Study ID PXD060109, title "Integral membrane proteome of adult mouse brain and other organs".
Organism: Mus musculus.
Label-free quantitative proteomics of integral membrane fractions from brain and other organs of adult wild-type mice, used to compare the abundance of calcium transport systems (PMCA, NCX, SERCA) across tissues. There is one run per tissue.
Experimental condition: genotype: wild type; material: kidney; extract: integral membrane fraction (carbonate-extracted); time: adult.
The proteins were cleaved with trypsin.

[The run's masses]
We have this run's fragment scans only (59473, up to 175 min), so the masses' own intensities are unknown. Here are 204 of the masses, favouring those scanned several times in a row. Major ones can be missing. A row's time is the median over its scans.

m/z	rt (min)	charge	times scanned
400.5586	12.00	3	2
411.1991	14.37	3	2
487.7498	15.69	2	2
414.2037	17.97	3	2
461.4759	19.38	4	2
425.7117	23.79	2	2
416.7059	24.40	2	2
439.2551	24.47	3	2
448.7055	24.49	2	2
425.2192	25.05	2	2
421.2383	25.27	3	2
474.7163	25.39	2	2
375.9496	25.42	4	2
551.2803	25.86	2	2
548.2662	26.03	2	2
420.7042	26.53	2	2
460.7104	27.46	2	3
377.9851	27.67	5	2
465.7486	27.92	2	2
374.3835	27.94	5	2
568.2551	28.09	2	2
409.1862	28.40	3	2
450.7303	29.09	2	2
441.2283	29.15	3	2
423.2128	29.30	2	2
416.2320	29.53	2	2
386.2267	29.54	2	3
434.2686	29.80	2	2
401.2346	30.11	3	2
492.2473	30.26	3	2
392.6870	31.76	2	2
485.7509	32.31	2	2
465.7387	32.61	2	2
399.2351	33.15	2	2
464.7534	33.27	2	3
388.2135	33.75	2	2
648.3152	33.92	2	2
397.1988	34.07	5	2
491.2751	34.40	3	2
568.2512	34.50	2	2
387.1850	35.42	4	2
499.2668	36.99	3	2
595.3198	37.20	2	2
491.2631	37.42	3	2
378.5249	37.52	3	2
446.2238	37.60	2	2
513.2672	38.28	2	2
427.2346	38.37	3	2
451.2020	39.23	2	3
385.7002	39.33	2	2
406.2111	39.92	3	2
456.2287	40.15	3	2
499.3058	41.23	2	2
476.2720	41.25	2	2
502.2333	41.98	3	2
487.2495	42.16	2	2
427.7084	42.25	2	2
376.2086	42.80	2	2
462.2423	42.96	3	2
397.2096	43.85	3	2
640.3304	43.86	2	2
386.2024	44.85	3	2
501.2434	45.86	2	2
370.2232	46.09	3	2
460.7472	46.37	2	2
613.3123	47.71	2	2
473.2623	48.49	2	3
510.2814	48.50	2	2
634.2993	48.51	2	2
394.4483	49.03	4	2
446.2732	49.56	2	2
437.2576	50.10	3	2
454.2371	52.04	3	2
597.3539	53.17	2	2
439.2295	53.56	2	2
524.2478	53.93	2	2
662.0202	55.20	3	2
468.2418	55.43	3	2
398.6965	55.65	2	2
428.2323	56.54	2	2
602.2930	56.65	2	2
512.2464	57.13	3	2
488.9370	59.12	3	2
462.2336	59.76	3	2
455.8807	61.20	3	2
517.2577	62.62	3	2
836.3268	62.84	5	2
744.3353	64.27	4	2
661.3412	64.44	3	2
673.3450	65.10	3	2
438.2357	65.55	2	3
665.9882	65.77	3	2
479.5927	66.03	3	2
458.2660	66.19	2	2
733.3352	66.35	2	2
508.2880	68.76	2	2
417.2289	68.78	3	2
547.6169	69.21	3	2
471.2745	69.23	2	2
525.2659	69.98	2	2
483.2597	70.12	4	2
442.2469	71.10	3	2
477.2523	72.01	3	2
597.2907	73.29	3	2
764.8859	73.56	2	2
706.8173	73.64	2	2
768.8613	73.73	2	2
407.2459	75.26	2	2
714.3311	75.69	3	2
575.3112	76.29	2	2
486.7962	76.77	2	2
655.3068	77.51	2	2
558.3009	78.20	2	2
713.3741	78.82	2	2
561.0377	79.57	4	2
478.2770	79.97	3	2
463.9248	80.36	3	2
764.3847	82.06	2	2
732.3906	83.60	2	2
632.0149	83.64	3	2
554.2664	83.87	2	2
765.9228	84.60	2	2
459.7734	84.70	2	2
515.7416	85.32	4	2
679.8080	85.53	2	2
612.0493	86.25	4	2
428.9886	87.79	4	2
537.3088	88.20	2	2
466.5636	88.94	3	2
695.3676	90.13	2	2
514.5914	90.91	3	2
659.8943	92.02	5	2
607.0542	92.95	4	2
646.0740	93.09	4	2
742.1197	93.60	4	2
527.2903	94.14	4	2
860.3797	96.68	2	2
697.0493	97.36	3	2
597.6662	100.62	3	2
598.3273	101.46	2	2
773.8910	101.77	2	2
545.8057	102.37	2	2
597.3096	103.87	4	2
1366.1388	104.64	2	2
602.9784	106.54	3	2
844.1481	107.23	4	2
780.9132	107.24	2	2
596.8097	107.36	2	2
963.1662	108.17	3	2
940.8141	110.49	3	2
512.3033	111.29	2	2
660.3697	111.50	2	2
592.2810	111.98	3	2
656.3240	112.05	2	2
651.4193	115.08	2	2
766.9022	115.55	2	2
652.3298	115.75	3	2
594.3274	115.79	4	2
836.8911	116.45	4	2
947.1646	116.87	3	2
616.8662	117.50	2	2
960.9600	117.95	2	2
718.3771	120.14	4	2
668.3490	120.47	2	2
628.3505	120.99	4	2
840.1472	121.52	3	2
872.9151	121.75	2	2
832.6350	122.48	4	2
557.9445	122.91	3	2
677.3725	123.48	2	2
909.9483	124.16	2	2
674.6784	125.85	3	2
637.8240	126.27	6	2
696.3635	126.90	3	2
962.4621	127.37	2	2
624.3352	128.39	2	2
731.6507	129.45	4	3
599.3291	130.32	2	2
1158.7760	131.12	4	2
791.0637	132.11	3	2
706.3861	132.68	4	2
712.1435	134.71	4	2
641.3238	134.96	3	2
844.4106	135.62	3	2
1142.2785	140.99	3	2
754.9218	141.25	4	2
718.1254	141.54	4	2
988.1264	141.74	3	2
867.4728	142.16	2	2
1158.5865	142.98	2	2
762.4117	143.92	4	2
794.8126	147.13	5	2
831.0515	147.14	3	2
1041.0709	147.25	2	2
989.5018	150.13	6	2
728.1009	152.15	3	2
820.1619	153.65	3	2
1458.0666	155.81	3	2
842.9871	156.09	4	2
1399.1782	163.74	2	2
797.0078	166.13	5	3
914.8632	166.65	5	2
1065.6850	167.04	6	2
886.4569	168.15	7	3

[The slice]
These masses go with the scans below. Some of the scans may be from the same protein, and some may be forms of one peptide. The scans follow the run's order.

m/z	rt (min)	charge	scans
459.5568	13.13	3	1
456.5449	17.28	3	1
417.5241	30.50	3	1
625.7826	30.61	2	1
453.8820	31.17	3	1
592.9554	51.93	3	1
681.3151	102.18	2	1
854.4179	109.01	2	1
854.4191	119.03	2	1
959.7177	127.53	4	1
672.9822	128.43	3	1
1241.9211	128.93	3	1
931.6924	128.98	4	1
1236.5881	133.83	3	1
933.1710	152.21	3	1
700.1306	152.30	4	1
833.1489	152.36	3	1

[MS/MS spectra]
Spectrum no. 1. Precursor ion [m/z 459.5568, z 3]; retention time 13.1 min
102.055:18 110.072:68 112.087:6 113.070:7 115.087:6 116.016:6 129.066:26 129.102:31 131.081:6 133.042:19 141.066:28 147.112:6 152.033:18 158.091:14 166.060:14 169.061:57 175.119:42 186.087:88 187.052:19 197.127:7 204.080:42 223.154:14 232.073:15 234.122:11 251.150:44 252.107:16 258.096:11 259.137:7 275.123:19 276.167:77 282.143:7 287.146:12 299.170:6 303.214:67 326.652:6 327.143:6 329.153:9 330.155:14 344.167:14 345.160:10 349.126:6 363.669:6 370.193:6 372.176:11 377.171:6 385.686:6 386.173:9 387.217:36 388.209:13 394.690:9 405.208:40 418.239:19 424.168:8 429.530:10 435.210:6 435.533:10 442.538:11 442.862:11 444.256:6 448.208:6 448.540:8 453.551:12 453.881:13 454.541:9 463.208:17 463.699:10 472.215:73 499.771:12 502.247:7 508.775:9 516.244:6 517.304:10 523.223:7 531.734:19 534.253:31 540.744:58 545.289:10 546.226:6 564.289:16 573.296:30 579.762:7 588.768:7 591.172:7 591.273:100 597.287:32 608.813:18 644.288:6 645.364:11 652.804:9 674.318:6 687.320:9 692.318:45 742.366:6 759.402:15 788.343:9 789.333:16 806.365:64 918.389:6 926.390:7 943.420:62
Fragment assignments: 175.119 y1 +R | 303.214 y2 +K | 418.239 y3 +D | 517.304 y4 +V | 645.364 y5 +Q | 759.402 y6 +N | 444.256 y7++ +K | 508.775 y8++ +E | 573.296 y9++ +E | 608.813 y10++ +A | 232.073 b2 +C(cam)A | 158.091 y1-NH3 | 499.771 y8-H2O++ | 564.289 y9-H2O++ | 133.042 a1 | 204.080 a2 | 453.551 prec-H2O+++ | 453.881 prec-NH3+++ | 102.055 imm E | 112.087 imm R-NH3
Candidates:
* C(cam)AEEKNQVDKR [0.99]
From: Excitatory amino acid transporter 3 (Slc1a1, P51906)
Likely interfering peptide: GQLHHNTGEETR [z=3] - 186.087 b2 | 276.167 y2 | 299.170 b3 | 405.208 y3 | 591.273 y5 | 692.318 y6 | 943.420 y8

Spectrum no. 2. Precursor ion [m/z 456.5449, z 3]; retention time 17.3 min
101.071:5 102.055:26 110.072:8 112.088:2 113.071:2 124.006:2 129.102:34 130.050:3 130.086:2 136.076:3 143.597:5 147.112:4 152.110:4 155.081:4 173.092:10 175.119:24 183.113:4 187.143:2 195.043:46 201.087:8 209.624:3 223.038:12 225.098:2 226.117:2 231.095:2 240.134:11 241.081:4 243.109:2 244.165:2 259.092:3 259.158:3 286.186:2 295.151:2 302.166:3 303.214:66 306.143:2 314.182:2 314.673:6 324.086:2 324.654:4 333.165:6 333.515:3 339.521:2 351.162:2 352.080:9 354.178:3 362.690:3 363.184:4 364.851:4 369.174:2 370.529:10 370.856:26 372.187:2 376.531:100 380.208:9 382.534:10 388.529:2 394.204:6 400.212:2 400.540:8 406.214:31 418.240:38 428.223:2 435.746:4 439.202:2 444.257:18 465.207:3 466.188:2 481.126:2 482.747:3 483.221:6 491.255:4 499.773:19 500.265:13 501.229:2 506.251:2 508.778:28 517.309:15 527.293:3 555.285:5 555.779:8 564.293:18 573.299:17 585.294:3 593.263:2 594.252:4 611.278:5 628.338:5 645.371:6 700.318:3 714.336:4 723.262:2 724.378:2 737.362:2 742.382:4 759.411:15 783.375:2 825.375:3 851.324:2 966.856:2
Compared with scan 1, the neutral mass is about 9.04 Da lighter. Recurring here: that scan's y2, y3, y4, y5, y6, y7++, y8++ and y9++. Moved by the same mass: that scan's b2 to 223.038.
Fragment assignments: 175.119 y1 +R | 303.214 y2 +K | 152.110 y2++ | 418.240 y3 +D | 209.624 y3++ | 517.309 y4 +V | 259.158 y4++ | 645.371 y5 +Q | 759.411 y6 +N | 380.208 y6++ | 444.257 y7++ +K | 508.778 y8++ +E | 339.521 y8+++ | 573.299 y9++ +E | 382.534 y9+++ | 406.214 y10+++ +A | 223.038 b2 +C(triox)A | 352.080 b3 +E | 481.126 b4 +E | 723.262 b6 +KN | 851.324 b7 +Q | 286.186 y2-NH3 | 143.597 y2-NH3++ | 628.338 y5-NH3 | 314.182 y5-H2O++ | 314.673 y5-NH3++ | 742.382 y6-NH3 | 435.746 y7-NH3++ | 499.773 y8-H2O++ | 500.265 y8-NH3++ | 564.293 y9-H2O++ | 124.006 a1 | 195.043 a2 | 324.086 a3 | 173.092 internal AE-CO | 201.087 internal AE | 241.081 internal EE-H2O | 243.109 internal NQ | 259.092 internal EE | 354.178 internal EKN-H2O | 372.187 internal EKN | 501.229 internal EEKN | 101.071 imm Q | 102.055 imm E | 112.088 imm R-NH3
Candidates:
* C(triox)AEEKNQVDKR [0.85]
From: Excitatory amino acid transporter 3 (Slc1a1, P51906)

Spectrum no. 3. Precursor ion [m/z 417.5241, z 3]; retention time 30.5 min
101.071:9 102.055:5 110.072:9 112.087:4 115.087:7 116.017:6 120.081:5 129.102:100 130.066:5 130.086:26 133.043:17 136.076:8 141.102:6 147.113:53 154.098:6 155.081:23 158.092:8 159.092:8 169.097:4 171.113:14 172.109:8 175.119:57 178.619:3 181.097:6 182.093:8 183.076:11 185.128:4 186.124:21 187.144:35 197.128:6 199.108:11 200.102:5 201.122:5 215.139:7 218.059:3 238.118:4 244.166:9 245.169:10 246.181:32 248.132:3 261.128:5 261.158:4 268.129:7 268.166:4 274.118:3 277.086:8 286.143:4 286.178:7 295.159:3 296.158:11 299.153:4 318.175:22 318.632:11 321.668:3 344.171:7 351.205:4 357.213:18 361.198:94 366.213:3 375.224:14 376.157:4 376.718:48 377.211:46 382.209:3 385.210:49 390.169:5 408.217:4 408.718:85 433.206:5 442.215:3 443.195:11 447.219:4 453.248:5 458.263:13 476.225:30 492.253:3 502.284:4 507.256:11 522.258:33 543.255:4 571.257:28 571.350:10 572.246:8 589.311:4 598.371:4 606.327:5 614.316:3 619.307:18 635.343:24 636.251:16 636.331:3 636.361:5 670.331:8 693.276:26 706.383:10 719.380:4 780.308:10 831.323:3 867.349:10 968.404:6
Fragment assignments: 175.119 y1 +R | 361.198 y2 +W | 476.225 y3 +D | 636.251 y4 +C(cam) | 318.632 y4++ | 693.276 y5 +G | 780.308 y6 +S | 867.349 y7 +S | 186.124 b2 +GK | 158.092 y1-NH3 | 344.171 y2-NH3 | 169.097 b2-NH3 | 366.213 b4-H2O | 453.248 b5-H2O | 299.153 b7-H2O++ | 112.087 imm R-NH3 | 133.043 imm C(cam) | 159.092 imm W
Candidates:
* GKPTSSGC(cam)DWR [0.99]
From: Excitatory amino acid transporter 3 (Slc1a1, P51906)

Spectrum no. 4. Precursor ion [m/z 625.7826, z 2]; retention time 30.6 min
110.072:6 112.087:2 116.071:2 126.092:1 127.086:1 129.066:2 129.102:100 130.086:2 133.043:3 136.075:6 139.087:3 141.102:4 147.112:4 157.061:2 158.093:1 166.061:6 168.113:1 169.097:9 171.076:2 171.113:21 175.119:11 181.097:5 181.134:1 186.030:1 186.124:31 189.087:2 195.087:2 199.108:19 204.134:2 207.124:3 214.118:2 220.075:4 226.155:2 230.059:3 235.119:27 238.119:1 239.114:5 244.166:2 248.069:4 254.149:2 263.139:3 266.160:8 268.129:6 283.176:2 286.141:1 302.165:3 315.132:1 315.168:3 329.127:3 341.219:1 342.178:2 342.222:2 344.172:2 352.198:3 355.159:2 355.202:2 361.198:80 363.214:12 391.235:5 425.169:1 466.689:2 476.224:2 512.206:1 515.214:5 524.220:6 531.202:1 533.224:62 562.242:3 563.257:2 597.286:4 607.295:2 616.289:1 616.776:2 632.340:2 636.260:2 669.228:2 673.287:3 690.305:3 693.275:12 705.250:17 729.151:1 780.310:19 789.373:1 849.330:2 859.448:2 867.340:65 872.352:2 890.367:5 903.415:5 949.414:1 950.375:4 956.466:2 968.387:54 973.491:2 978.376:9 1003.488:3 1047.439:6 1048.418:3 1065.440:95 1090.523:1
Same neutral mass as scan 3, in a different charge state and at about the same time. The peaks in common include that scan's b2, y1, y2, y3, y4, y5, y6 and y7.
Fragment assignments: 175.119 y1 +R | 361.198 y2 +W | 476.224 y3 +D | 636.260 y4 +C(cam) | 693.275 y5 +G | 780.310 y6 +S | 867.340 y7 +S | 968.387 y8 +T | 1065.440 y9 +P | 533.224 y9++ | 186.124 b2 +GK | 283.176 b3 +P | 890.367 b9 | 158.093 y1-NH3 | 344.172 y2-NH3 | 849.330 y7-H2O | 425.169 y7-H2O++ | 950.375 y8-H2O | 1047.439 y9-H2O | 1048.418 y9-NH3 | 524.220 y9-H2O++ | 168.113 b2-H2O | 169.097 b2-NH3 | 872.352 b9-H2O | 616.776 prec-H2O++ | 171.076 internal TS-H2O | 171.113 internal PT-CO | 181.097 internal PT-H2O | 189.087 internal TS | 199.108 internal PT | 226.155 internal KP | 268.129 internal PTS-H2O | 286.141 internal PTS | 112.087 imm R-NH3 | 133.043 imm C(cam)
Candidates:
* GKPTSSGC(cam)DWR [0.99]
From: Excitatory amino acid transporter 3 (Slc1a1, P51906)

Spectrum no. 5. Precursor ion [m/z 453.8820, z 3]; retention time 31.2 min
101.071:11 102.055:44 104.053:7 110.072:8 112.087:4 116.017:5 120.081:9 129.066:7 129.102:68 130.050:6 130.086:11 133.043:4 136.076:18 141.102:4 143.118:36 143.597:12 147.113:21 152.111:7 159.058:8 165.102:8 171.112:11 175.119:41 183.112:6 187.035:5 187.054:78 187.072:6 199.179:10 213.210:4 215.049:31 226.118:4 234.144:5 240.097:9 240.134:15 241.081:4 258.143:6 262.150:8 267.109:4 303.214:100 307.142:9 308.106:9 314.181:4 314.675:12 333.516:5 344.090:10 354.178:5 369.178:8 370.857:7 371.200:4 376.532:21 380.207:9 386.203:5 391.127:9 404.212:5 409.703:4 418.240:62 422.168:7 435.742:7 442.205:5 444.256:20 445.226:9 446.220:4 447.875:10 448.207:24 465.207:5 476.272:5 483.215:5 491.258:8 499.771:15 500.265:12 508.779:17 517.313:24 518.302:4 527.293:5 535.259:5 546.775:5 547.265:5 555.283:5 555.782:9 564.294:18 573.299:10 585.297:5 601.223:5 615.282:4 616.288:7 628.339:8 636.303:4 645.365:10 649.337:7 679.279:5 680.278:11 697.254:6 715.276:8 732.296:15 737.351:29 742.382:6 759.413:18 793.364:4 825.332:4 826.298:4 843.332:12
Compared with scan 1, this peptide measures about 17.02 Da lighter. Recurring here: that scan's y2, y3, y4, y5, y6, y7++, y8++ and y9++. Moved by the same mass: that scan's b2 to 215.049.
Fragment assignments: 175.119 y1 +R | 303.214 y2 +K | 152.111 y2++ | 418.240 y3 +D | 517.313 y4 +V | 645.365 y5 +Q | 759.413 y6 +N | 380.207 y6++ | 444.256 y7++ +K | 508.779 y8++ +E | 573.299 y9++ +E | 215.049 b2 +C(pyrocam)A | 344.090 b3 +E | 601.223 b5 +EK | 715.276 b6 +N | 843.332 b7 +Q | 422.168 b7++ | 143.597 y2-NH3++ | 628.339 y5-NH3 | 314.181 y5-H2O++ | 314.675 y5-NH3++ | 742.382 y6-NH3 | 371.200 y6-H2O++ | 435.742 y7-NH3++ | 499.771 y8-H2O++ | 500.265 y8-NH3++ | 564.294 y9-H2O++ | 697.254 b6-H2O | 826.298 b7-NH3 | 116.017 a1 | 187.054 a2 | 447.875 prec-H2O+++ | 448.207 prec-NH3+++ | 240.134 internal EK-H2O | 258.143 internal EK | 101.071 imm Q | 102.055 imm E | 112.087 imm R-NH3
Candidates:
* C(pyrocam)AEEKNQVDKR [0.75]
From: Excitatory amino acid transporter 3 (Slc1a1, P51906), if the peptide is right

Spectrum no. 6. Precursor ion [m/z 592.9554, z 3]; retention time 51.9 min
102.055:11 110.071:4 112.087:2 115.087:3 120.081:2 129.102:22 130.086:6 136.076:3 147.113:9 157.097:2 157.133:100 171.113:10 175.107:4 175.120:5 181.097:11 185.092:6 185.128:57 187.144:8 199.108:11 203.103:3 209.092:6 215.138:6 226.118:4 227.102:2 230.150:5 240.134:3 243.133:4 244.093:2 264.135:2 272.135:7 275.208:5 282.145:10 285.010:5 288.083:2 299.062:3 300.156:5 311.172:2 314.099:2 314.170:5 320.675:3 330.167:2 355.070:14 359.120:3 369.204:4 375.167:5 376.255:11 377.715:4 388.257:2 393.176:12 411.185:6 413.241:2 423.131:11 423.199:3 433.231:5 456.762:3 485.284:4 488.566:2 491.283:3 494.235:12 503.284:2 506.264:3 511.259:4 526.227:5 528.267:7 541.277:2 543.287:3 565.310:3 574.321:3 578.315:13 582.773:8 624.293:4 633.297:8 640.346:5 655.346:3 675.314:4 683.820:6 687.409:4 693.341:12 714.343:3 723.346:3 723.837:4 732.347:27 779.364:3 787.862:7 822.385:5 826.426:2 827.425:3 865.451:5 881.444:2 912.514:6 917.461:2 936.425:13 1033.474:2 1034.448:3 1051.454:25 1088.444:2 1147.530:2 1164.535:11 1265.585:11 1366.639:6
Fragment assignments: 147.113 y1 +K | 275.208 y2 +K | 376.255 y3 +T | 491.283 y4 +D | 578.315 y5 +S | 693.341 y6 +D | 822.385 y7 +E | 936.425 y8 +N | 1051.454 y9 +D | 526.227 y9++ | 1164.535 y10 +L | 582.773 y10++ | 1265.585 y11 +T | 633.297 y11++ | 1366.639 y12 +T | 683.820 y12++ | 732.347 y13++ +P | 488.566 y13+++ | 185.128 b2 +AL | 314.170 b3 +E | 129.102 y1-H2O | 130.086 y1-NH3 | 624.293 y11-H2O++ | 723.346 y13-H2O++ | 723.837 y13-NH3++ | 787.862 y14-H2O++ | 157.133 a2 | 171.113 internal PT-CO | 175.107 internal TT-CO | 181.097 internal PT-H2O | 185.092 internal TT-H2O | 187.144 internal TL-CO | 199.108 internal PT | 203.103 internal TT | 209.092 internal EP-H2O | 215.138 internal TL | 227.102 internal EP | 230.150 internal TK | 243.133 internal LE | 244.093 internal NE | 282.145 internal PTT-H2O | 300.156 internal PTT | 330.167 internal TLD | 359.120 internal DNE | 413.241 internal PTTL | 528.267 internal PTTLD | 102.055 imm E
Candidates:
* ALEPTTLDNEDSDTKK [0.99]
From: Excitatory amino acid transporter 3 (Slc1a1, P51906)

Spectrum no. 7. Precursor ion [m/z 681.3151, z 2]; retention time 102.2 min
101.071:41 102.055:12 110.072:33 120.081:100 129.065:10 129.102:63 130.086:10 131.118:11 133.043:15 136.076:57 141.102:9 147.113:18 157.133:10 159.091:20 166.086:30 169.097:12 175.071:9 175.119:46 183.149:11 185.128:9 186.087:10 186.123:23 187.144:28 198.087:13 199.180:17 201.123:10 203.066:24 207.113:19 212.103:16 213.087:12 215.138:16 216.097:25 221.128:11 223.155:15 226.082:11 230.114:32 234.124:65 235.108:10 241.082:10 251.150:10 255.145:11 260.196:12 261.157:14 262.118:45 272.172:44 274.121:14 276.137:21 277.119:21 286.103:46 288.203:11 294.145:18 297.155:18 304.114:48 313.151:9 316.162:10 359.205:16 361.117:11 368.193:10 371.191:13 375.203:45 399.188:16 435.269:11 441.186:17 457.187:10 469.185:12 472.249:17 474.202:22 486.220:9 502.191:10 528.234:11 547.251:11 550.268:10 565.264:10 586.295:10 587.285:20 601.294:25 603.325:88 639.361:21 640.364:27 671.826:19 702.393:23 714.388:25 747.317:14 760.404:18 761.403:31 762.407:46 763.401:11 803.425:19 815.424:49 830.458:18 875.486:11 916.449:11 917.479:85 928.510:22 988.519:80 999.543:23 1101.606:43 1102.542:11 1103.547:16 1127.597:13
Fragment assignments: 166.086 y1 +F | 294.145 y2 +Q | 203.066 b2 +SD | 304.114 b3 +T | 276.137 y2-H2O | 277.119 y2-NH3 | 286.103 b3-H2O | 399.188 b4-H2O | 486.220 b5-H2O | 175.071 a2 | 101.071 imm Q | 120.081 imm F
Candidates:
* SDTISFTQTSQF [0.90]
From: Excitatory amino acid transporter 3 (Slc1a1, P51906)
Likely interfering peptide: NFLASQVPFPSR [z=2] - 175.119 y1 | 262.118 b2 | 359.205 y3 | 375.203 b3 | 603.325 y5 | 702.393 y6 | 760.404 b7 | 830.458 y7 | 917.479 y8 | 988.519 y9 | 1101.606 y10

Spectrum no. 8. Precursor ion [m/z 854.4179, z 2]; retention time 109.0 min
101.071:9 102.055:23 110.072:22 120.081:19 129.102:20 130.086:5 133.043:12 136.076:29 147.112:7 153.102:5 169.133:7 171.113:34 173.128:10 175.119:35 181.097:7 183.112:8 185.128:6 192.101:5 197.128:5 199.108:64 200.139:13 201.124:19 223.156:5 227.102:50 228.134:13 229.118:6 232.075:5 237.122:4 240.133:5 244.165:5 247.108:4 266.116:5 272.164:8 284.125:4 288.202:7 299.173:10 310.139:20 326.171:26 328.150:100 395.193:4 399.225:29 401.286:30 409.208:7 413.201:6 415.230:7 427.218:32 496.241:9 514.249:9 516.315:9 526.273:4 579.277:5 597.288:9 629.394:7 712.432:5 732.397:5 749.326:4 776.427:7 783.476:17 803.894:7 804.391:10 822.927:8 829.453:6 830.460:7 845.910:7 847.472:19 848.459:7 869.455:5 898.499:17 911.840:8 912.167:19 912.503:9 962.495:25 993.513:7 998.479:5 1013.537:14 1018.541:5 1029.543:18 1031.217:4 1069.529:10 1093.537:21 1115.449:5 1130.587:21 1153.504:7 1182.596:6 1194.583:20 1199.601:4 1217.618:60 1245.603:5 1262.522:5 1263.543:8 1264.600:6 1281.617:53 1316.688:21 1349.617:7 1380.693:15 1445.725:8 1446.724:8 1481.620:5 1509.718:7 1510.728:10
Fragment assignments: 175.119 y1 +R | 288.202 y2 +I | 401.286 y3 +L | 516.315 y4 +D | 629.394 y5 +L | 776.427 y6 +M(ox) | 847.472 y7 +A | 962.495 y8 +D | 1093.537 y9 +M | 1194.583 y10 +T | 1281.617 y11 +S | 1380.693 y12 +V | 1509.718 y13 +E | 803.894 y14++ +P | 199.108 b2 +TP | 328.150 b3 +E | 427.218 b4 +V | 514.249 b5 +S | 712.432 y6-CH4SO | 783.476 y7-CH4SO | 829.453 y7-H2O | 415.230 y7-H2O++ | 898.499 y8-CH4SO | 1029.543 y9-CH4SO | 1130.587 y10-CH4SO | 1217.618 y11-CH4SO | 1264.600 y11-NH3 | 1316.688 y12-CH4SO | 1445.725 y13-CH4SO | 181.097 b2-H2O | 310.139 b3-H2O | 409.208 b4-H2O | 496.241 b5-H2O | 597.288 b6-H2O | 171.113 a2 | 399.225 a4 | 845.910 prec-NH3++ | 201.124 internal EV-CO | 227.102 internal PE | 229.118 internal EV | 326.171 internal PEV | 413.201 internal PEVS | 102.055 imm E | 804.391 y14++ M+1 | 1446.724 y13-CH4SO M+1 | 1510.728 y13 M+1
Candidates:
* TPEVSTMDAM(ox)LDLIR [0.99]
From: Excitatory amino acid transporter 3 (Slc1a1, P51906)

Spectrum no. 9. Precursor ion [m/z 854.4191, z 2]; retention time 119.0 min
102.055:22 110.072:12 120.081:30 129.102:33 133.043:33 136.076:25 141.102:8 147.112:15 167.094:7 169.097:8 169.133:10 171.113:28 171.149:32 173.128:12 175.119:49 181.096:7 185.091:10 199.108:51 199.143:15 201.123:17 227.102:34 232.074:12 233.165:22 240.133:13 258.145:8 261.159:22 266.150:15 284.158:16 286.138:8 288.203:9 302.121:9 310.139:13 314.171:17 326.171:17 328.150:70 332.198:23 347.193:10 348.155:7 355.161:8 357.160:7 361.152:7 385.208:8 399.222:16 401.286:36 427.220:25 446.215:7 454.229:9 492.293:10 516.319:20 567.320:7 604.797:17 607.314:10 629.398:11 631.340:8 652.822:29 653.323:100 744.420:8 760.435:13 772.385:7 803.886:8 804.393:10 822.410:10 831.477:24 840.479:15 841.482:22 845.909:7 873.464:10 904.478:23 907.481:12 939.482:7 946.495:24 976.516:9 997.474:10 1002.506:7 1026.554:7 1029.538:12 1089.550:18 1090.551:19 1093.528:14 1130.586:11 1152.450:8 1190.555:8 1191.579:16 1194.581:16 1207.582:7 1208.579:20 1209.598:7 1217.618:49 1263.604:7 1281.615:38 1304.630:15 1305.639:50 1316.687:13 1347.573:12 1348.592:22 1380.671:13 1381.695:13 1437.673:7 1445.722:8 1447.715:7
Same precursor as scan 8, but 10 min later. A modification may sit on another residue here, which would move the fragments between the two sites. Recurring here: scan 8's y3, y4, y5, y9, y10, y11, y12 and y14++.
Fragment assignments: 175.119 y1 +R | 288.203 y2 +I | 401.286 y3 +L | 516.319 y4 +D | 629.398 y5 +L | 760.435 y6 +M | 831.477 y7 +A | 946.495 y8 +D | 1093.528 y9 +M(ox) | 1194.581 y10 +T | 1281.615 y11 +S | 1380.671 y12 +V | 803.886 y14++ +PE | 199.108 b2 +TP | 328.150 b3 +E | 427.220 b4 +V | 1029.538 y9-CH4SO | 1130.586 y10-CH4SO | 1217.618 y11-CH4SO | 1263.604 y11-H2O | 1445.722 y13-CH4SO | 181.096 b2-H2O | 310.139 b3-H2O | 171.113 a2 | 399.222 a4 | 845.909 prec-NH3++ | 326.171 internal PEV | 102.055 imm E | 804.393 y14++ M+1
Candidates:
* TPEVSTM(ox)DAMLDLIR [0.99]
From: Excitatory amino acid transporter 3 (Slc1a1, P51906)
Likely interfering peptide: VVDASIMPSVVSGNLNAPTVM(ox)IAEK [z=3] - 147.112 y1 | 199.143 b2 | 314.171 b3 | 347.193 y3 | 385.208 b4 | 607.314 y5 | 904.478 y8 | 1316.687 y12

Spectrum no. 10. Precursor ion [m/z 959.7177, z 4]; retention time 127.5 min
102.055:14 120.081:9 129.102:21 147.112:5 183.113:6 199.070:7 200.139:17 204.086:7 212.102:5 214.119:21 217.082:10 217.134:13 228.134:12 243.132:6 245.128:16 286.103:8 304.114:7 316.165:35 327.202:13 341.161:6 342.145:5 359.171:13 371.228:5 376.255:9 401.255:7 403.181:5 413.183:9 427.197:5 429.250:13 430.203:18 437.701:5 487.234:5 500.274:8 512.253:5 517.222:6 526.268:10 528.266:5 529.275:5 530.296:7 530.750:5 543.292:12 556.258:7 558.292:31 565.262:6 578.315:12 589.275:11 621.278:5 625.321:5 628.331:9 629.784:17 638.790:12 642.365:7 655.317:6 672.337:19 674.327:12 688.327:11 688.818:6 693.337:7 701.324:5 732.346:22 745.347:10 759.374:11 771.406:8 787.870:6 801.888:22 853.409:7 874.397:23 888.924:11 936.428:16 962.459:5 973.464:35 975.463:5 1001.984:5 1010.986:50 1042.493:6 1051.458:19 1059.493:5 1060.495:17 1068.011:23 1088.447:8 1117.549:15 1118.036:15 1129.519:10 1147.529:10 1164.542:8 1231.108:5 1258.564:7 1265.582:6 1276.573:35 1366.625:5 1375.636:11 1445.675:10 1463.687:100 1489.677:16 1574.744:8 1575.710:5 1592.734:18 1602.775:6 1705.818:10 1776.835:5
Against scan 6, the neutral mass is about 2059.00 Da heavier. Shared peaks include that scan's y5, y6, y8, y9, y10, y11, y12 and y13++.
Fragment assignments: 147.112 y1 +K | 376.255 y3 +TK | 578.315 y5 +SD | 693.337 y6 +D | 936.428 y8 +NE | 1051.458 y9 +D | 1164.542 y10 +L | 1265.582 y11 +T | 1366.625 y12 +T | 1463.687 y13 +P | 732.346 y13++ | 1592.734 y14 +E | 1705.818 y15 +L | 853.409 y15++ | 1776.835 y16 +A | 888.924 y16++ | 962.459 y17++ +F | 1010.986 y18++ +P | 674.327 y18+++ | 1068.011 y19++ +N | 1117.549 y20++ +V | 1231.108 y22++ +NI | 371.228 b3 +KEL | 500.274 b4 +E | 628.331 b5 +Q | 759.374 b6 +M | 874.397 b7 +D | 437.701 b7++ | 973.464 b8 +V | 487.234 b8++ | 1060.495 b9 +S | 530.750 b9++ | 1147.529 b10 +S | 1276.573 b11 +E | 638.790 b11++ | 1375.636 b12 +V | 688.327 b12++ | 1489.677 b13 +N | 745.347 b13++ | 1602.775 b14 +I | 801.888 b14++ | 129.102 y1-H2O | 403.181 y7-NH3++ | 517.222 y9-H2O++ | 1445.675 y13-H2O | 1575.710 y14-NH3 | 787.870 y14-H2O++ | 1001.984 y18-H2O++ | 1059.493 y19-NH3++ | 1042.493 b9-H2O | 1129.519 b10-H2O | 565.262 b10-H2O++ | 1258.564 b11-H2O | 629.784 b11-H2O++ | 199.070 internal SE-H2O | 200.139 internal NI-CO | 212.102 internal NP | 214.119 internal VN | 217.082 internal SE | 217.134 internal PF-CO | 228.134 internal NI | 243.132 internal EL | 245.128 internal PF | 286.103 internal SSE-H2O | 304.114 internal SSE | 316.165 internal PFA | 327.202 internal VNI | 359.171 internal NPF | 429.250 internal PFAL | 528.266 internal PTTLD | 558.292 internal PFALE | 102.055 imm E | 120.081 imm F
Candidates:
* KELEQMDVSSEVNIVNPFALEPTTLDNEDSDTKK [0.99]
From: Excitatory amino acid transporter 3 (Slc1a1, P51906)

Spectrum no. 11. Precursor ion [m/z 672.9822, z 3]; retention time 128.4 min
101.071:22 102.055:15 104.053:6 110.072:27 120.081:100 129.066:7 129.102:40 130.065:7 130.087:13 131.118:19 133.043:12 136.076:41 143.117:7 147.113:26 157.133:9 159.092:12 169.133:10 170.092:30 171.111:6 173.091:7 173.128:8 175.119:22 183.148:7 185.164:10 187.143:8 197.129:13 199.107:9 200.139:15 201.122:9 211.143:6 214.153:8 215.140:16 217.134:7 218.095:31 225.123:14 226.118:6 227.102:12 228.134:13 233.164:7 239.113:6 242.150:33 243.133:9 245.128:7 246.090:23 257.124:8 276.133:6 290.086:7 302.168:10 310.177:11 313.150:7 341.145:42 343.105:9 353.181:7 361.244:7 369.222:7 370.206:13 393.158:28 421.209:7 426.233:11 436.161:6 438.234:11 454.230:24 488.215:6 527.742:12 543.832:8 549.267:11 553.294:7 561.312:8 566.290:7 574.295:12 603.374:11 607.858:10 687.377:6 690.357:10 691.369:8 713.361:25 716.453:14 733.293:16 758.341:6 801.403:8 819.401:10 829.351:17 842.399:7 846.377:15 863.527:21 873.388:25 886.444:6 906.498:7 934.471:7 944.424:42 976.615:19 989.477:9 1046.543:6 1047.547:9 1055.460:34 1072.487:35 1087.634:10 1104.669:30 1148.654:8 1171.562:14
Fragment assignments: 147.113 y1 +K | 310.177 y2 +Y | 438.234 y3 +Q | 566.290 y4 +Q | 713.361 y5 +F | 873.388 y6 +C(cam) | 944.424 y7 +A | 1072.487 y8 +Q | 1171.562 y9 +V | 886.444 y14++ | 246.090 b2 +NM | 393.158 b3 +F | 733.293 b6 +PEN | 846.377 b7 +L | 129.102 y1-H2O | 130.087 y1-NH3 | 421.209 y3-NH3 | 549.267 y4-NH3 | 1055.460 y8-NH3 | 829.351 b7-NH3 | 218.095 a2 | 341.145 internal PEN | 436.161 internal C(cam)FQ | 454.230 internal PENL | 488.215 internal FPEN | 553.294 internal PENLV | 101.071 imm Q | 102.055 imm E | 104.053 imm M | 120.081 imm F | 133.043 imm C(cam) | 136.076 imm Y
Candidates:
* NMFPENLVQAC(cam)FQQYK [0.99]
From: Excitatory amino acid transporter 3 (Slc1a1, P51906)
Likely interfering peptide: LQQIFIELTLK [z=2] - 242.150 b2 | 361.244 y3 | 370.206 b3 | 603.374 y5 | 716.453 y6 | 863.527 y7 | 1104.669 y9

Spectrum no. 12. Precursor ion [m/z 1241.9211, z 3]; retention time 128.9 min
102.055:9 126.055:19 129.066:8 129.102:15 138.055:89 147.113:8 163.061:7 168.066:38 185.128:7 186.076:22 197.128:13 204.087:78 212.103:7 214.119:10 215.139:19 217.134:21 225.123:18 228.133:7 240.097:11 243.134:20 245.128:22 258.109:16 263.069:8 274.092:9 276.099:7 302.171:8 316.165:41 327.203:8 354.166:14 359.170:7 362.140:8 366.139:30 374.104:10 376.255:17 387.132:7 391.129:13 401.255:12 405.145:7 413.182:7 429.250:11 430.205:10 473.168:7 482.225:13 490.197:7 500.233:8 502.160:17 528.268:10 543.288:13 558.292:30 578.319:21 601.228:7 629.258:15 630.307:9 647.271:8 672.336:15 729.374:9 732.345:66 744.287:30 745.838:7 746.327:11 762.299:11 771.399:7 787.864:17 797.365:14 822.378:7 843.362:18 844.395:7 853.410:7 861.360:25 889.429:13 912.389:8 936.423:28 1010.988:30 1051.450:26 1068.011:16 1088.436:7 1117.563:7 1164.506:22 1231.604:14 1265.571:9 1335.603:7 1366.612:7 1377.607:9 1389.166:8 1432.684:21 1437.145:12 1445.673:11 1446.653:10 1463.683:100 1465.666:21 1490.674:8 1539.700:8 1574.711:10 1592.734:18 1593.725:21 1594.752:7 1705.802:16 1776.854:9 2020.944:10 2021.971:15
Relative to scan 10, this peptide measures about 112.10 Da lighter. Recurring here: that scan's y13++, y14, y15, y15++, y16, y18++, y19++ and y20++. Shifted by that mass: that scan's b6 to 647.271 (b5 here), b7 to 762.299 (b6 here), b8 to 861.360 (b7 here), b13 to 1377.607 (b12 here), b14 to 1490.674 (b13 here).
Fragment assignments: 147.113 y1 +K | 376.255 y3 +TK | 578.319 y5 +SD | 822.378 y7 +ED | 936.423 y8 +N | 1051.450 y9 +D | 1265.571 y11 +TL | 1366.612 y12 +T | 1463.683 y13 +P | 732.345 y13++ | 1592.734 y14 +E | 1705.802 y15 +L | 853.410 y15++ | 1776.854 y16 +A | 2020.944 y18 +PF | 1010.988 y18++ | 1068.011 y19++ +N | 1117.563 y20++ +V | 243.134 b2 +EL | 500.233 b4 +EQ | 647.271 b5 +M(ox) | 762.299 b6 +D | 861.360 b7 +V | 1377.607 b12 | 1490.674 b13 +I | 129.102 y1-H2O | 1445.673 y13-H2O | 1446.653 y13-NH3 | 1574.711 y14-H2O | 787.864 y14-H2O++ | 844.395 y15-H2O++ | 225.123 b2-H2O | 354.166 b3-H2O | 482.225 b4-H2O | 629.258 b5-H2O | 744.287 b6-H2O | 797.365 b7-CH4SO | 843.362 b7-H2O | 102.055 a1 | 215.139 a2 | 185.128 internal AL | 212.103 internal NP | 214.119 internal VN | 217.134 internal PF-CO | 228.133 internal NI | 240.097 internal EQ-H2O | 245.128 internal PF | 258.109 internal EQ | 263.069 internal M(ox)D | 276.099 internal QM(ox) | 316.165 internal PFA | 327.203 internal VNI | 359.170 internal NPF | 362.140 internal M(ox)DV | 387.132 internal EQM(ox)-H2O | 391.129 internal QM(ox)D | 405.145 internal EQM(ox) | 429.250 internal PFAL | 430.205 internal NPFA | 490.197 internal QM(ox)DV | 528.268 internal PTTLD | 558.292 internal PFALE | 1593.725 y14 M+1
Candidates:
* ELEQM(ox)DVSSEVNIVNPFALEPTTLDNEDSDTKK [0.99]
From: Excitatory amino acid transporter 3 (Slc1a1, P51906)

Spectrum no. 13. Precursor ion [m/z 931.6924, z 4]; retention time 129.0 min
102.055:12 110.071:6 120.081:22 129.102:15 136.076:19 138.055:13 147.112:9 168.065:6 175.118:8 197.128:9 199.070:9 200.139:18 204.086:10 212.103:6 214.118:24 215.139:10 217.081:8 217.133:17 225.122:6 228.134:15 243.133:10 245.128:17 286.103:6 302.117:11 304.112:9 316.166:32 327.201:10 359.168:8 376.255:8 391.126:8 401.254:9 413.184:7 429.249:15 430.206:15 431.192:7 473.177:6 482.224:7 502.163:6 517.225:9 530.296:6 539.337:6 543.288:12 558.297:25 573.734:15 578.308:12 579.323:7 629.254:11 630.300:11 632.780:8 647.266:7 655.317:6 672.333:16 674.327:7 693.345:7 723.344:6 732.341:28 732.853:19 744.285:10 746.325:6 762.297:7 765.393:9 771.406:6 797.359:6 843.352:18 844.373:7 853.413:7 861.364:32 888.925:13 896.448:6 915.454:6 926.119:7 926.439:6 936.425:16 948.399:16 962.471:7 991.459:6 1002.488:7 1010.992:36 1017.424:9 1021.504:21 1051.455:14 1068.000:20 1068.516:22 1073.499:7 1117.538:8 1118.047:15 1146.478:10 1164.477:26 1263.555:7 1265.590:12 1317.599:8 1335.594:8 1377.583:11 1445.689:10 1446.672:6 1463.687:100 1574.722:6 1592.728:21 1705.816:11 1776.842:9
The same neutral mass as scan 12, in a different charge state and at about the same time. Shared peaks include that scan's y13, y13++, y14, y15, y15++, y16, y18++ and y19++.
Fragment assignments: 147.112 y1 +K | 376.255 y3 +TK | 578.308 y5 +SD | 693.345 y6 +D | 936.425 y8 +NE | 1051.455 y9 +D | 1265.590 y11 +TL | 1463.687 y13 +PT | 732.341 y13++ | 1592.728 y14 +E | 1705.816 y15 +L | 853.413 y15++ | 1776.842 y16 +A | 888.925 y16++ | 962.471 y17++ +F | 1010.992 y18++ +P | 674.327 y18+++ | 1068.000 y19++ +N | 1117.538 y20++ +V | 926.119 y25+++ | 243.133 b2 +EL | 647.266 b5 +EQM(ox) | 762.297 b6 +D | 861.364 b7 +V | 948.399 b8 +S | 1164.477 b10 +SE | 1263.555 b11 +V | 1377.583 b12 +N | 129.102 y1-H2O | 517.225 y9-H2O++ | 1445.689 y13-H2O | 1446.672 y13-NH3 | 723.344 y13-H2O++ | 1574.722 y14-H2O | 1002.488 y18-NH3++ | 225.122 b2-H2O | 482.224 b4-H2O | 629.254 b5-H2O | 744.285 b6-H2O | 843.352 b7-H2O | 1017.424 b9-H2O | 1146.478 b10-H2O | 102.055 a1 | 215.139 a2 | 199.070 internal SE-H2O | 200.139 internal NI-CO | 212.103 internal NP | 214.118 internal VN | 217.081 internal SE | 217.133 internal PF-CO | 228.134 internal NI | 245.128 internal PF | 286.103 internal SSE-H2O | 304.112 internal SSE | 316.166 internal PFA | 327.201 internal VNI | 359.168 internal NPF | 391.126 internal QM(ox)D | 429.249 internal PFAL | 430.206 internal NPFA | 120.081 imm F | 1118.047 y20++ M+1
Candidates:
* ELEQM(ox)DVSSEVNIVNPFALEPTTLDNEDSDTKK [0.99]
From: Excitatory amino acid transporter 3 (Slc1a1, P51906)

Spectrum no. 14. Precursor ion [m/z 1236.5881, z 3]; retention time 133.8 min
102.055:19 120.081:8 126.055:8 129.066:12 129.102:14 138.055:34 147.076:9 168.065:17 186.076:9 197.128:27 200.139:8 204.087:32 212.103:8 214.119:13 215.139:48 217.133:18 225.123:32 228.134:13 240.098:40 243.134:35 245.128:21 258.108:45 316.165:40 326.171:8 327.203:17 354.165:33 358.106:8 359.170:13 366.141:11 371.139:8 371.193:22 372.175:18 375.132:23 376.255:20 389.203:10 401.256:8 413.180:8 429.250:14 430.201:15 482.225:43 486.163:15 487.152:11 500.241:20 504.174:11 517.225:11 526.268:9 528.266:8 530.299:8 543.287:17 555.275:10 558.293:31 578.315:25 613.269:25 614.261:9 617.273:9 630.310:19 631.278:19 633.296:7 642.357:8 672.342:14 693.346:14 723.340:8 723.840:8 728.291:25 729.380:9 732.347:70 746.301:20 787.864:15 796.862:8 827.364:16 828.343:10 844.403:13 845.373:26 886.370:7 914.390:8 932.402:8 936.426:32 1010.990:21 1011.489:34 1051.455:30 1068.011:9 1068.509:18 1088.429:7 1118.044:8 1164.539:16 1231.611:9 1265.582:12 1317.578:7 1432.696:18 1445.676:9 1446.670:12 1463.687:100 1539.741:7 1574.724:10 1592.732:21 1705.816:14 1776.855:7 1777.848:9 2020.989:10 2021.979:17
Against scan 13, this peptide measures about 16.00 Da lighter. Recurring here: that scan's y11, y13, y13++, y14, y15, y16, y18++ and y19++. Moved by the same mass: that scan's b5 to 631.278, b6 to 746.301, b7 to 845.373, b8 to 932.402.
Fragment assignments: 376.255 y3 +TKK | 578.315 y5 +SD | 693.346 y6 +D | 936.426 y8 +NE | 1051.455 y9 +D | 1164.539 y10 +L | 1265.582 y11 +T | 633.296 y11++ | 1463.687 y13 +PT | 732.347 y13++ | 1592.732 y14 +E | 796.862 y14++ | 1705.816 y15 +L | 1776.855 y16 +A | 2020.989 y18 +PF | 1010.990 y18++ | 1068.011 y19++ +N | 243.134 b2 +EL | 372.175 b3 +E | 500.241 b4 +Q | 631.278 b5 +M | 746.301 b6 +D | 845.373 b7 +V | 932.402 b8 +S | 129.102 y1-H2O | 517.225 y9-H2O++ | 1445.676 y13-H2O | 1446.670 y13-NH3 | 723.340 y13-H2O++ | 723.840 y13-NH3++ | 1574.724 y14-H2O | 787.864 y14-H2O++ | 844.403 y15-H2O++ | 225.123 b2-H2O | 354.165 b3-H2O | 482.225 b4-H2O | 613.269 b5-H2O | 728.291 b6-H2O | 827.364 b7-H2O | 828.343 b7-NH3 | 914.390 b8-H2O | 102.055 a1 | 215.139 a2 | 200.139 internal NI-CO | 212.103 internal NP | 214.119 internal VN | 217.133 internal PF-CO | 228.134 internal NI | 240.098 internal EQ-H2O | 245.128 internal PF | 258.108 internal EQ | 316.165 internal PFA | 327.203 internal VNI | 359.170 internal NPF | 371.193 internal LEQ | 375.132 internal QMD | 429.250 internal PFAL | 504.174 internal EQMD | 528.266 internal PTTLD | 558.293 internal PFALE | 120.081 imm F | 1011.489 y18++ M+1 | 1068.509 y19++ M+1 | 1777.848 y16 M+1 | 2021.979 y18 M+1
Candidates:
* ELEQMDVSSEVNIVNPFALEPTTLDNEDSDTKK [0.99]
From: Excitatory amino acid transporter 3 (Slc1a1, P51906)

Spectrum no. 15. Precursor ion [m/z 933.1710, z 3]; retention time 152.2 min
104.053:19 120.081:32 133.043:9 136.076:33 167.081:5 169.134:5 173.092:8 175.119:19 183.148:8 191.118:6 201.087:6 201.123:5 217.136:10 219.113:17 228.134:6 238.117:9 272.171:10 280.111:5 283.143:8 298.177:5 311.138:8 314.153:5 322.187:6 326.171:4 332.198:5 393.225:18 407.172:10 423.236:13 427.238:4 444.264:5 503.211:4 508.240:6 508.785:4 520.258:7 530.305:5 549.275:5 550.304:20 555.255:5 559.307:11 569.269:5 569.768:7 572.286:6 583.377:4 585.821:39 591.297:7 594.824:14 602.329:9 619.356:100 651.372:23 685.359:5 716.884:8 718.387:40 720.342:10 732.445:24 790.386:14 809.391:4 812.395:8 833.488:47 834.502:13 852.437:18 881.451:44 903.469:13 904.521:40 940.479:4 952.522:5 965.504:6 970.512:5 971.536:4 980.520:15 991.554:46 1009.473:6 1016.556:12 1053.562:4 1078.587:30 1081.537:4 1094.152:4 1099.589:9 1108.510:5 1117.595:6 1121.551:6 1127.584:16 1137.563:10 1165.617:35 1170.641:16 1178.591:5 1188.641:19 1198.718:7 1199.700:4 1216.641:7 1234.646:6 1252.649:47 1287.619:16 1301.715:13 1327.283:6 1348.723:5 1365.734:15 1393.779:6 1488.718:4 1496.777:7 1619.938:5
Fragment assignments: 175.119 y1 +R | 322.187 y2 +F | 423.236 y3 +T | 619.356 y5 +PV | 732.445 y6 +L | 833.488 y7 +T | 904.521 y8 +A | 991.554 y9 +S | 1078.587 y10 +S | 1165.617 y11 +S | 1252.649 y12 +S | 1365.734 y13 +I | 1496.777 y14 +M | 219.113 b2 +FA | 332.198 b3 +L | 520.258 b5 +GM | 591.297 b6 +A | 790.386 b8 +QA | 903.469 b9 +L | 1016.556 b10 +L | 1117.595 b11 +T | 1188.641 b12 +A | 1301.715 b13 +L | 602.329 y5-NH3 | 1234.646 y12-H2O | 1348.723 y13-NH3 | 1099.589 b11-H2O | 1170.641 b12-H2O | 191.118 a2 | 173.092 internal TA | 201.123 internal IS | 298.177 internal PVT | 104.053 imm M | 120.081 imm F
Candidates:
* FALGMAQALLTALMISSSSATLPVTFR [0.99]
From: Excitatory amino acid transporter 3 (Slc1a1, P51906)
Likely interfering peptide: YFAGNLASGGAAGATSLC(cam)FVYPLDFAR [z=3] - 311.138 b2 | 393.225 y3 | 718.387 y6 | 881.451 y7 | 980.520 y8 | 1009.473 b11 | 1127.584 y9 | 1287.619 y10

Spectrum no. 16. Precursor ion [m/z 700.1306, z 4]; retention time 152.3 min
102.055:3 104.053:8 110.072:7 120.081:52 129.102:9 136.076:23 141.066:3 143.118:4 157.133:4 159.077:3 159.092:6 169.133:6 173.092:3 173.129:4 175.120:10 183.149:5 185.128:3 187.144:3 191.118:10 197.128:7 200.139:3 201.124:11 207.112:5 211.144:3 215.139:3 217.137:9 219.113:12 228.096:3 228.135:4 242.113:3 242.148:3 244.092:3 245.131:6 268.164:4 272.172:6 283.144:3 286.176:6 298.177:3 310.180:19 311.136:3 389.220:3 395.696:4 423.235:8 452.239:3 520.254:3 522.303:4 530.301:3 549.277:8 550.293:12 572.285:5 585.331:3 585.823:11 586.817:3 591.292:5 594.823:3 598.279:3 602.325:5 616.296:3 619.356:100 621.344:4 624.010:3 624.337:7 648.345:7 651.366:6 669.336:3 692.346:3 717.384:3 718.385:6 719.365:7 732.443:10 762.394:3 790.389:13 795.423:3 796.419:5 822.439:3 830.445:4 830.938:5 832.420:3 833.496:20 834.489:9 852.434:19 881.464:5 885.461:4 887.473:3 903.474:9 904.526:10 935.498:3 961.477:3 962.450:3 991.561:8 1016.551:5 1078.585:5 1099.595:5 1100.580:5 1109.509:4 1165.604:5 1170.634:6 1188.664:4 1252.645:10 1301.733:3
The same neutral mass as scan 15, in a different charge state and at about the same time. Recurring here: that scan's y5, y6, y7, y8, y9, y10, y11 and y12.
Fragment assignments: 175.120 y1 +R | 423.235 y3 +TF | 522.303 y4 +V | 619.356 y5 +P | 310.180 y5++ | 732.443 y6 +L | 833.496 y7 +T | 904.526 y8 +A | 991.561 y9 +S | 1078.585 y10 +S | 1165.604 y11 +S | 1252.645 y12 +S | 219.113 b2 +FA | 389.220 b4 +LG | 520.254 b5 +M | 591.292 b6 +A | 719.365 b7 +Q | 790.389 b8 +A | 903.474 b9 +L | 1016.551 b10 +L | 1188.664 b12 +TA | 1301.733 b13 +L | 602.325 y5-NH3 | 796.419 y15-H2O++ | 885.461 b9-H2O | 1099.595 b11-H2O | 1100.580 b11-NH3 | 1170.634 b12-H2O | 191.118 a2 | 762.394 a8 | 141.066 internal SA-H2O | 157.133 internal AL-CO | 159.077 internal SA | 169.133 internal PV-CO | 173.092 internal TA | 173.129 internal IS-CO | 183.149 internal LP-CO | 185.128 internal AL | 187.144 internal LT-CO | 197.128 internal PV | 201.124 internal IS | 211.144 internal LP | 215.139 internal LT | 217.137 internal LM-CO | 242.148 internal ALG | 245.131 internal LM | 268.164 internal LTA-H2O | 286.176 internal LTA | 298.177 internal PVT | 104.053 imm M | 120.081 imm F
Candidates:
* FALGMAQALLTALMISSSSATLPVTFR [0.99]
From: Excitatory amino acid transporter 3 (Slc1a1, P51906)

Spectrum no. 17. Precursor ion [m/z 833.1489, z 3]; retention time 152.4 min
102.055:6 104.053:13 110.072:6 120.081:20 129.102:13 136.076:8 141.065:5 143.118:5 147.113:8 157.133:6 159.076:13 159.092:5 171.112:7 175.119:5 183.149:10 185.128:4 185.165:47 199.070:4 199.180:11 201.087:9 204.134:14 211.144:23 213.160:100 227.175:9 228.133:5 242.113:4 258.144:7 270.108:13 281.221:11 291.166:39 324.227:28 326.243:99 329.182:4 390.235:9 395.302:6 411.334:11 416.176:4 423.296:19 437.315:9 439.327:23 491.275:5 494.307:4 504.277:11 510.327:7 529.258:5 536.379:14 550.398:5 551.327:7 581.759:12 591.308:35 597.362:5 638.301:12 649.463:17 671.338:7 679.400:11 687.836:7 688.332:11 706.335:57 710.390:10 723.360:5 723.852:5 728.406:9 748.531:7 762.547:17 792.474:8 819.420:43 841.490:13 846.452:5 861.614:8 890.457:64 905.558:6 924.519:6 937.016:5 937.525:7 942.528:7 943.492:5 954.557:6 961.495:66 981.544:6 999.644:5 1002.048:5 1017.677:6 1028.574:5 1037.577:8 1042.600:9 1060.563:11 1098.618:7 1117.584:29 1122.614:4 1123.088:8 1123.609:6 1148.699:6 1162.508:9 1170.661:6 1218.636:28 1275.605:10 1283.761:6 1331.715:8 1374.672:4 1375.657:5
Fragment assignments: 147.113 y1 +K | 204.134 y2 +G | 291.166 y3 +S | 390.235 y4 +V | 504.277 y5 +N | 591.308 y6 +S | 706.335 y7 +D | 819.420 y8 +L | 890.457 y9 +A | 961.495 y10 +A | 1060.563 y11 +V | 1117.584 y12 +G | 1218.636 y13 +T | 1331.715 y14 +I | 213.160 b2 +LV | 326.243 b3 +I | 439.327 b4 +L | 536.379 b5 +P | 649.463 b6 +L | 762.547 b7 +I | 861.614 b8 +V | 129.102 y1-H2O | 688.332 y7-H2O | 943.492 y10-H2O | 1017.677 b10-H2O | 185.165 a2 | 411.334 a4 | 141.065 internal TG-H2O | 143.118 internal VA-CO | 157.133 internal AL-CO | 159.076 internal TG | 171.112 internal VA | 183.149 internal LP-CO | 185.128 internal AL | 199.180 internal IL-CO | 211.144 internal LP | 227.175 internal IL | 228.133 internal GVA | 258.144 internal TGV | 324.227 internal ILP | 329.182 internal TGVA | 416.176 internal DSNV | 423.296 internal VILP | 437.315 internal ILPL | 510.327 internal PLIVS | 597.362 internal PLIVSS | 104.053 imm M
Candidates:
* LVILPLIVSSMITGVAALDSNVSGK [0.99]
From: Excitatory amino acid transporter 3 (Slc1a1, P51906)

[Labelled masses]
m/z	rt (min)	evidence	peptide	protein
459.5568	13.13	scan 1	C(cam)AEEKNQVDKR	Slc1a1
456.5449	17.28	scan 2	C(triox)AEEKNQVDKR	Slc1a1
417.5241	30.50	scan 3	GKPTSSGC(cam)DWR	Slc1a1
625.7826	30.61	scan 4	GKPTSSGC(cam)DWR	Slc1a1
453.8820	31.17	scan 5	C(pyrocam)AEEKNQVDKR (uncertain)	Slc1a1, if the peptide is right
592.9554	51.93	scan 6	ALEPTTLDNEDSDTKK	Slc1a1
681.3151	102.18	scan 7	SDTISFTQTSQF	Slc1a1
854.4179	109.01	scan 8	TPEVSTMDAM(ox)LDLIR	Slc1a1
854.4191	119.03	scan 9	TPEVSTM(ox)DAMLDLIR	Slc1a1
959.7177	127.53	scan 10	KELEQMDVSSEVNIVNPFALEPTTLDNEDSDTKK	Slc1a1
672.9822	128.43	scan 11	NMFPENLVQAC(cam)FQQYK	Slc1a1
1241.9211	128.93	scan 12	ELEQM(ox)DVSSEVNIVNPFALEPTTLDNEDSDTKK	Slc1a1
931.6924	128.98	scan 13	ELEQM(ox)DVSSEVNIVNPFALEPTTLDNEDSDTKK	Slc1a1
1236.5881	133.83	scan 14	ELEQMDVSSEVNIVNPFALEPTTLDNEDSDTKK	Slc1a1
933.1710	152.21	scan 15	FALGMAQALLTALMISSSSATLPVTFR	Slc1a1
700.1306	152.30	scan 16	FALGMAQALLTALMISSSSATLPVTFR	Slc1a1
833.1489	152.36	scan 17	LVILPLIVSSMITGVAALDSNVSGK	Slc1a1

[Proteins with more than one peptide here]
- Scans 1, 2, 3, 4, 6, 7, 8, 9, 10, 11, 12, 13, 14, 15, 16 and 17: 10 peptides of Excitatory amino acid transporter 3 (Slc1a1, P51906). These scans cover residues 2-12, 65-89, 133-163, 315-352, 467-500 and 512-523 of its 523 residues. Scan 5 may belong here too.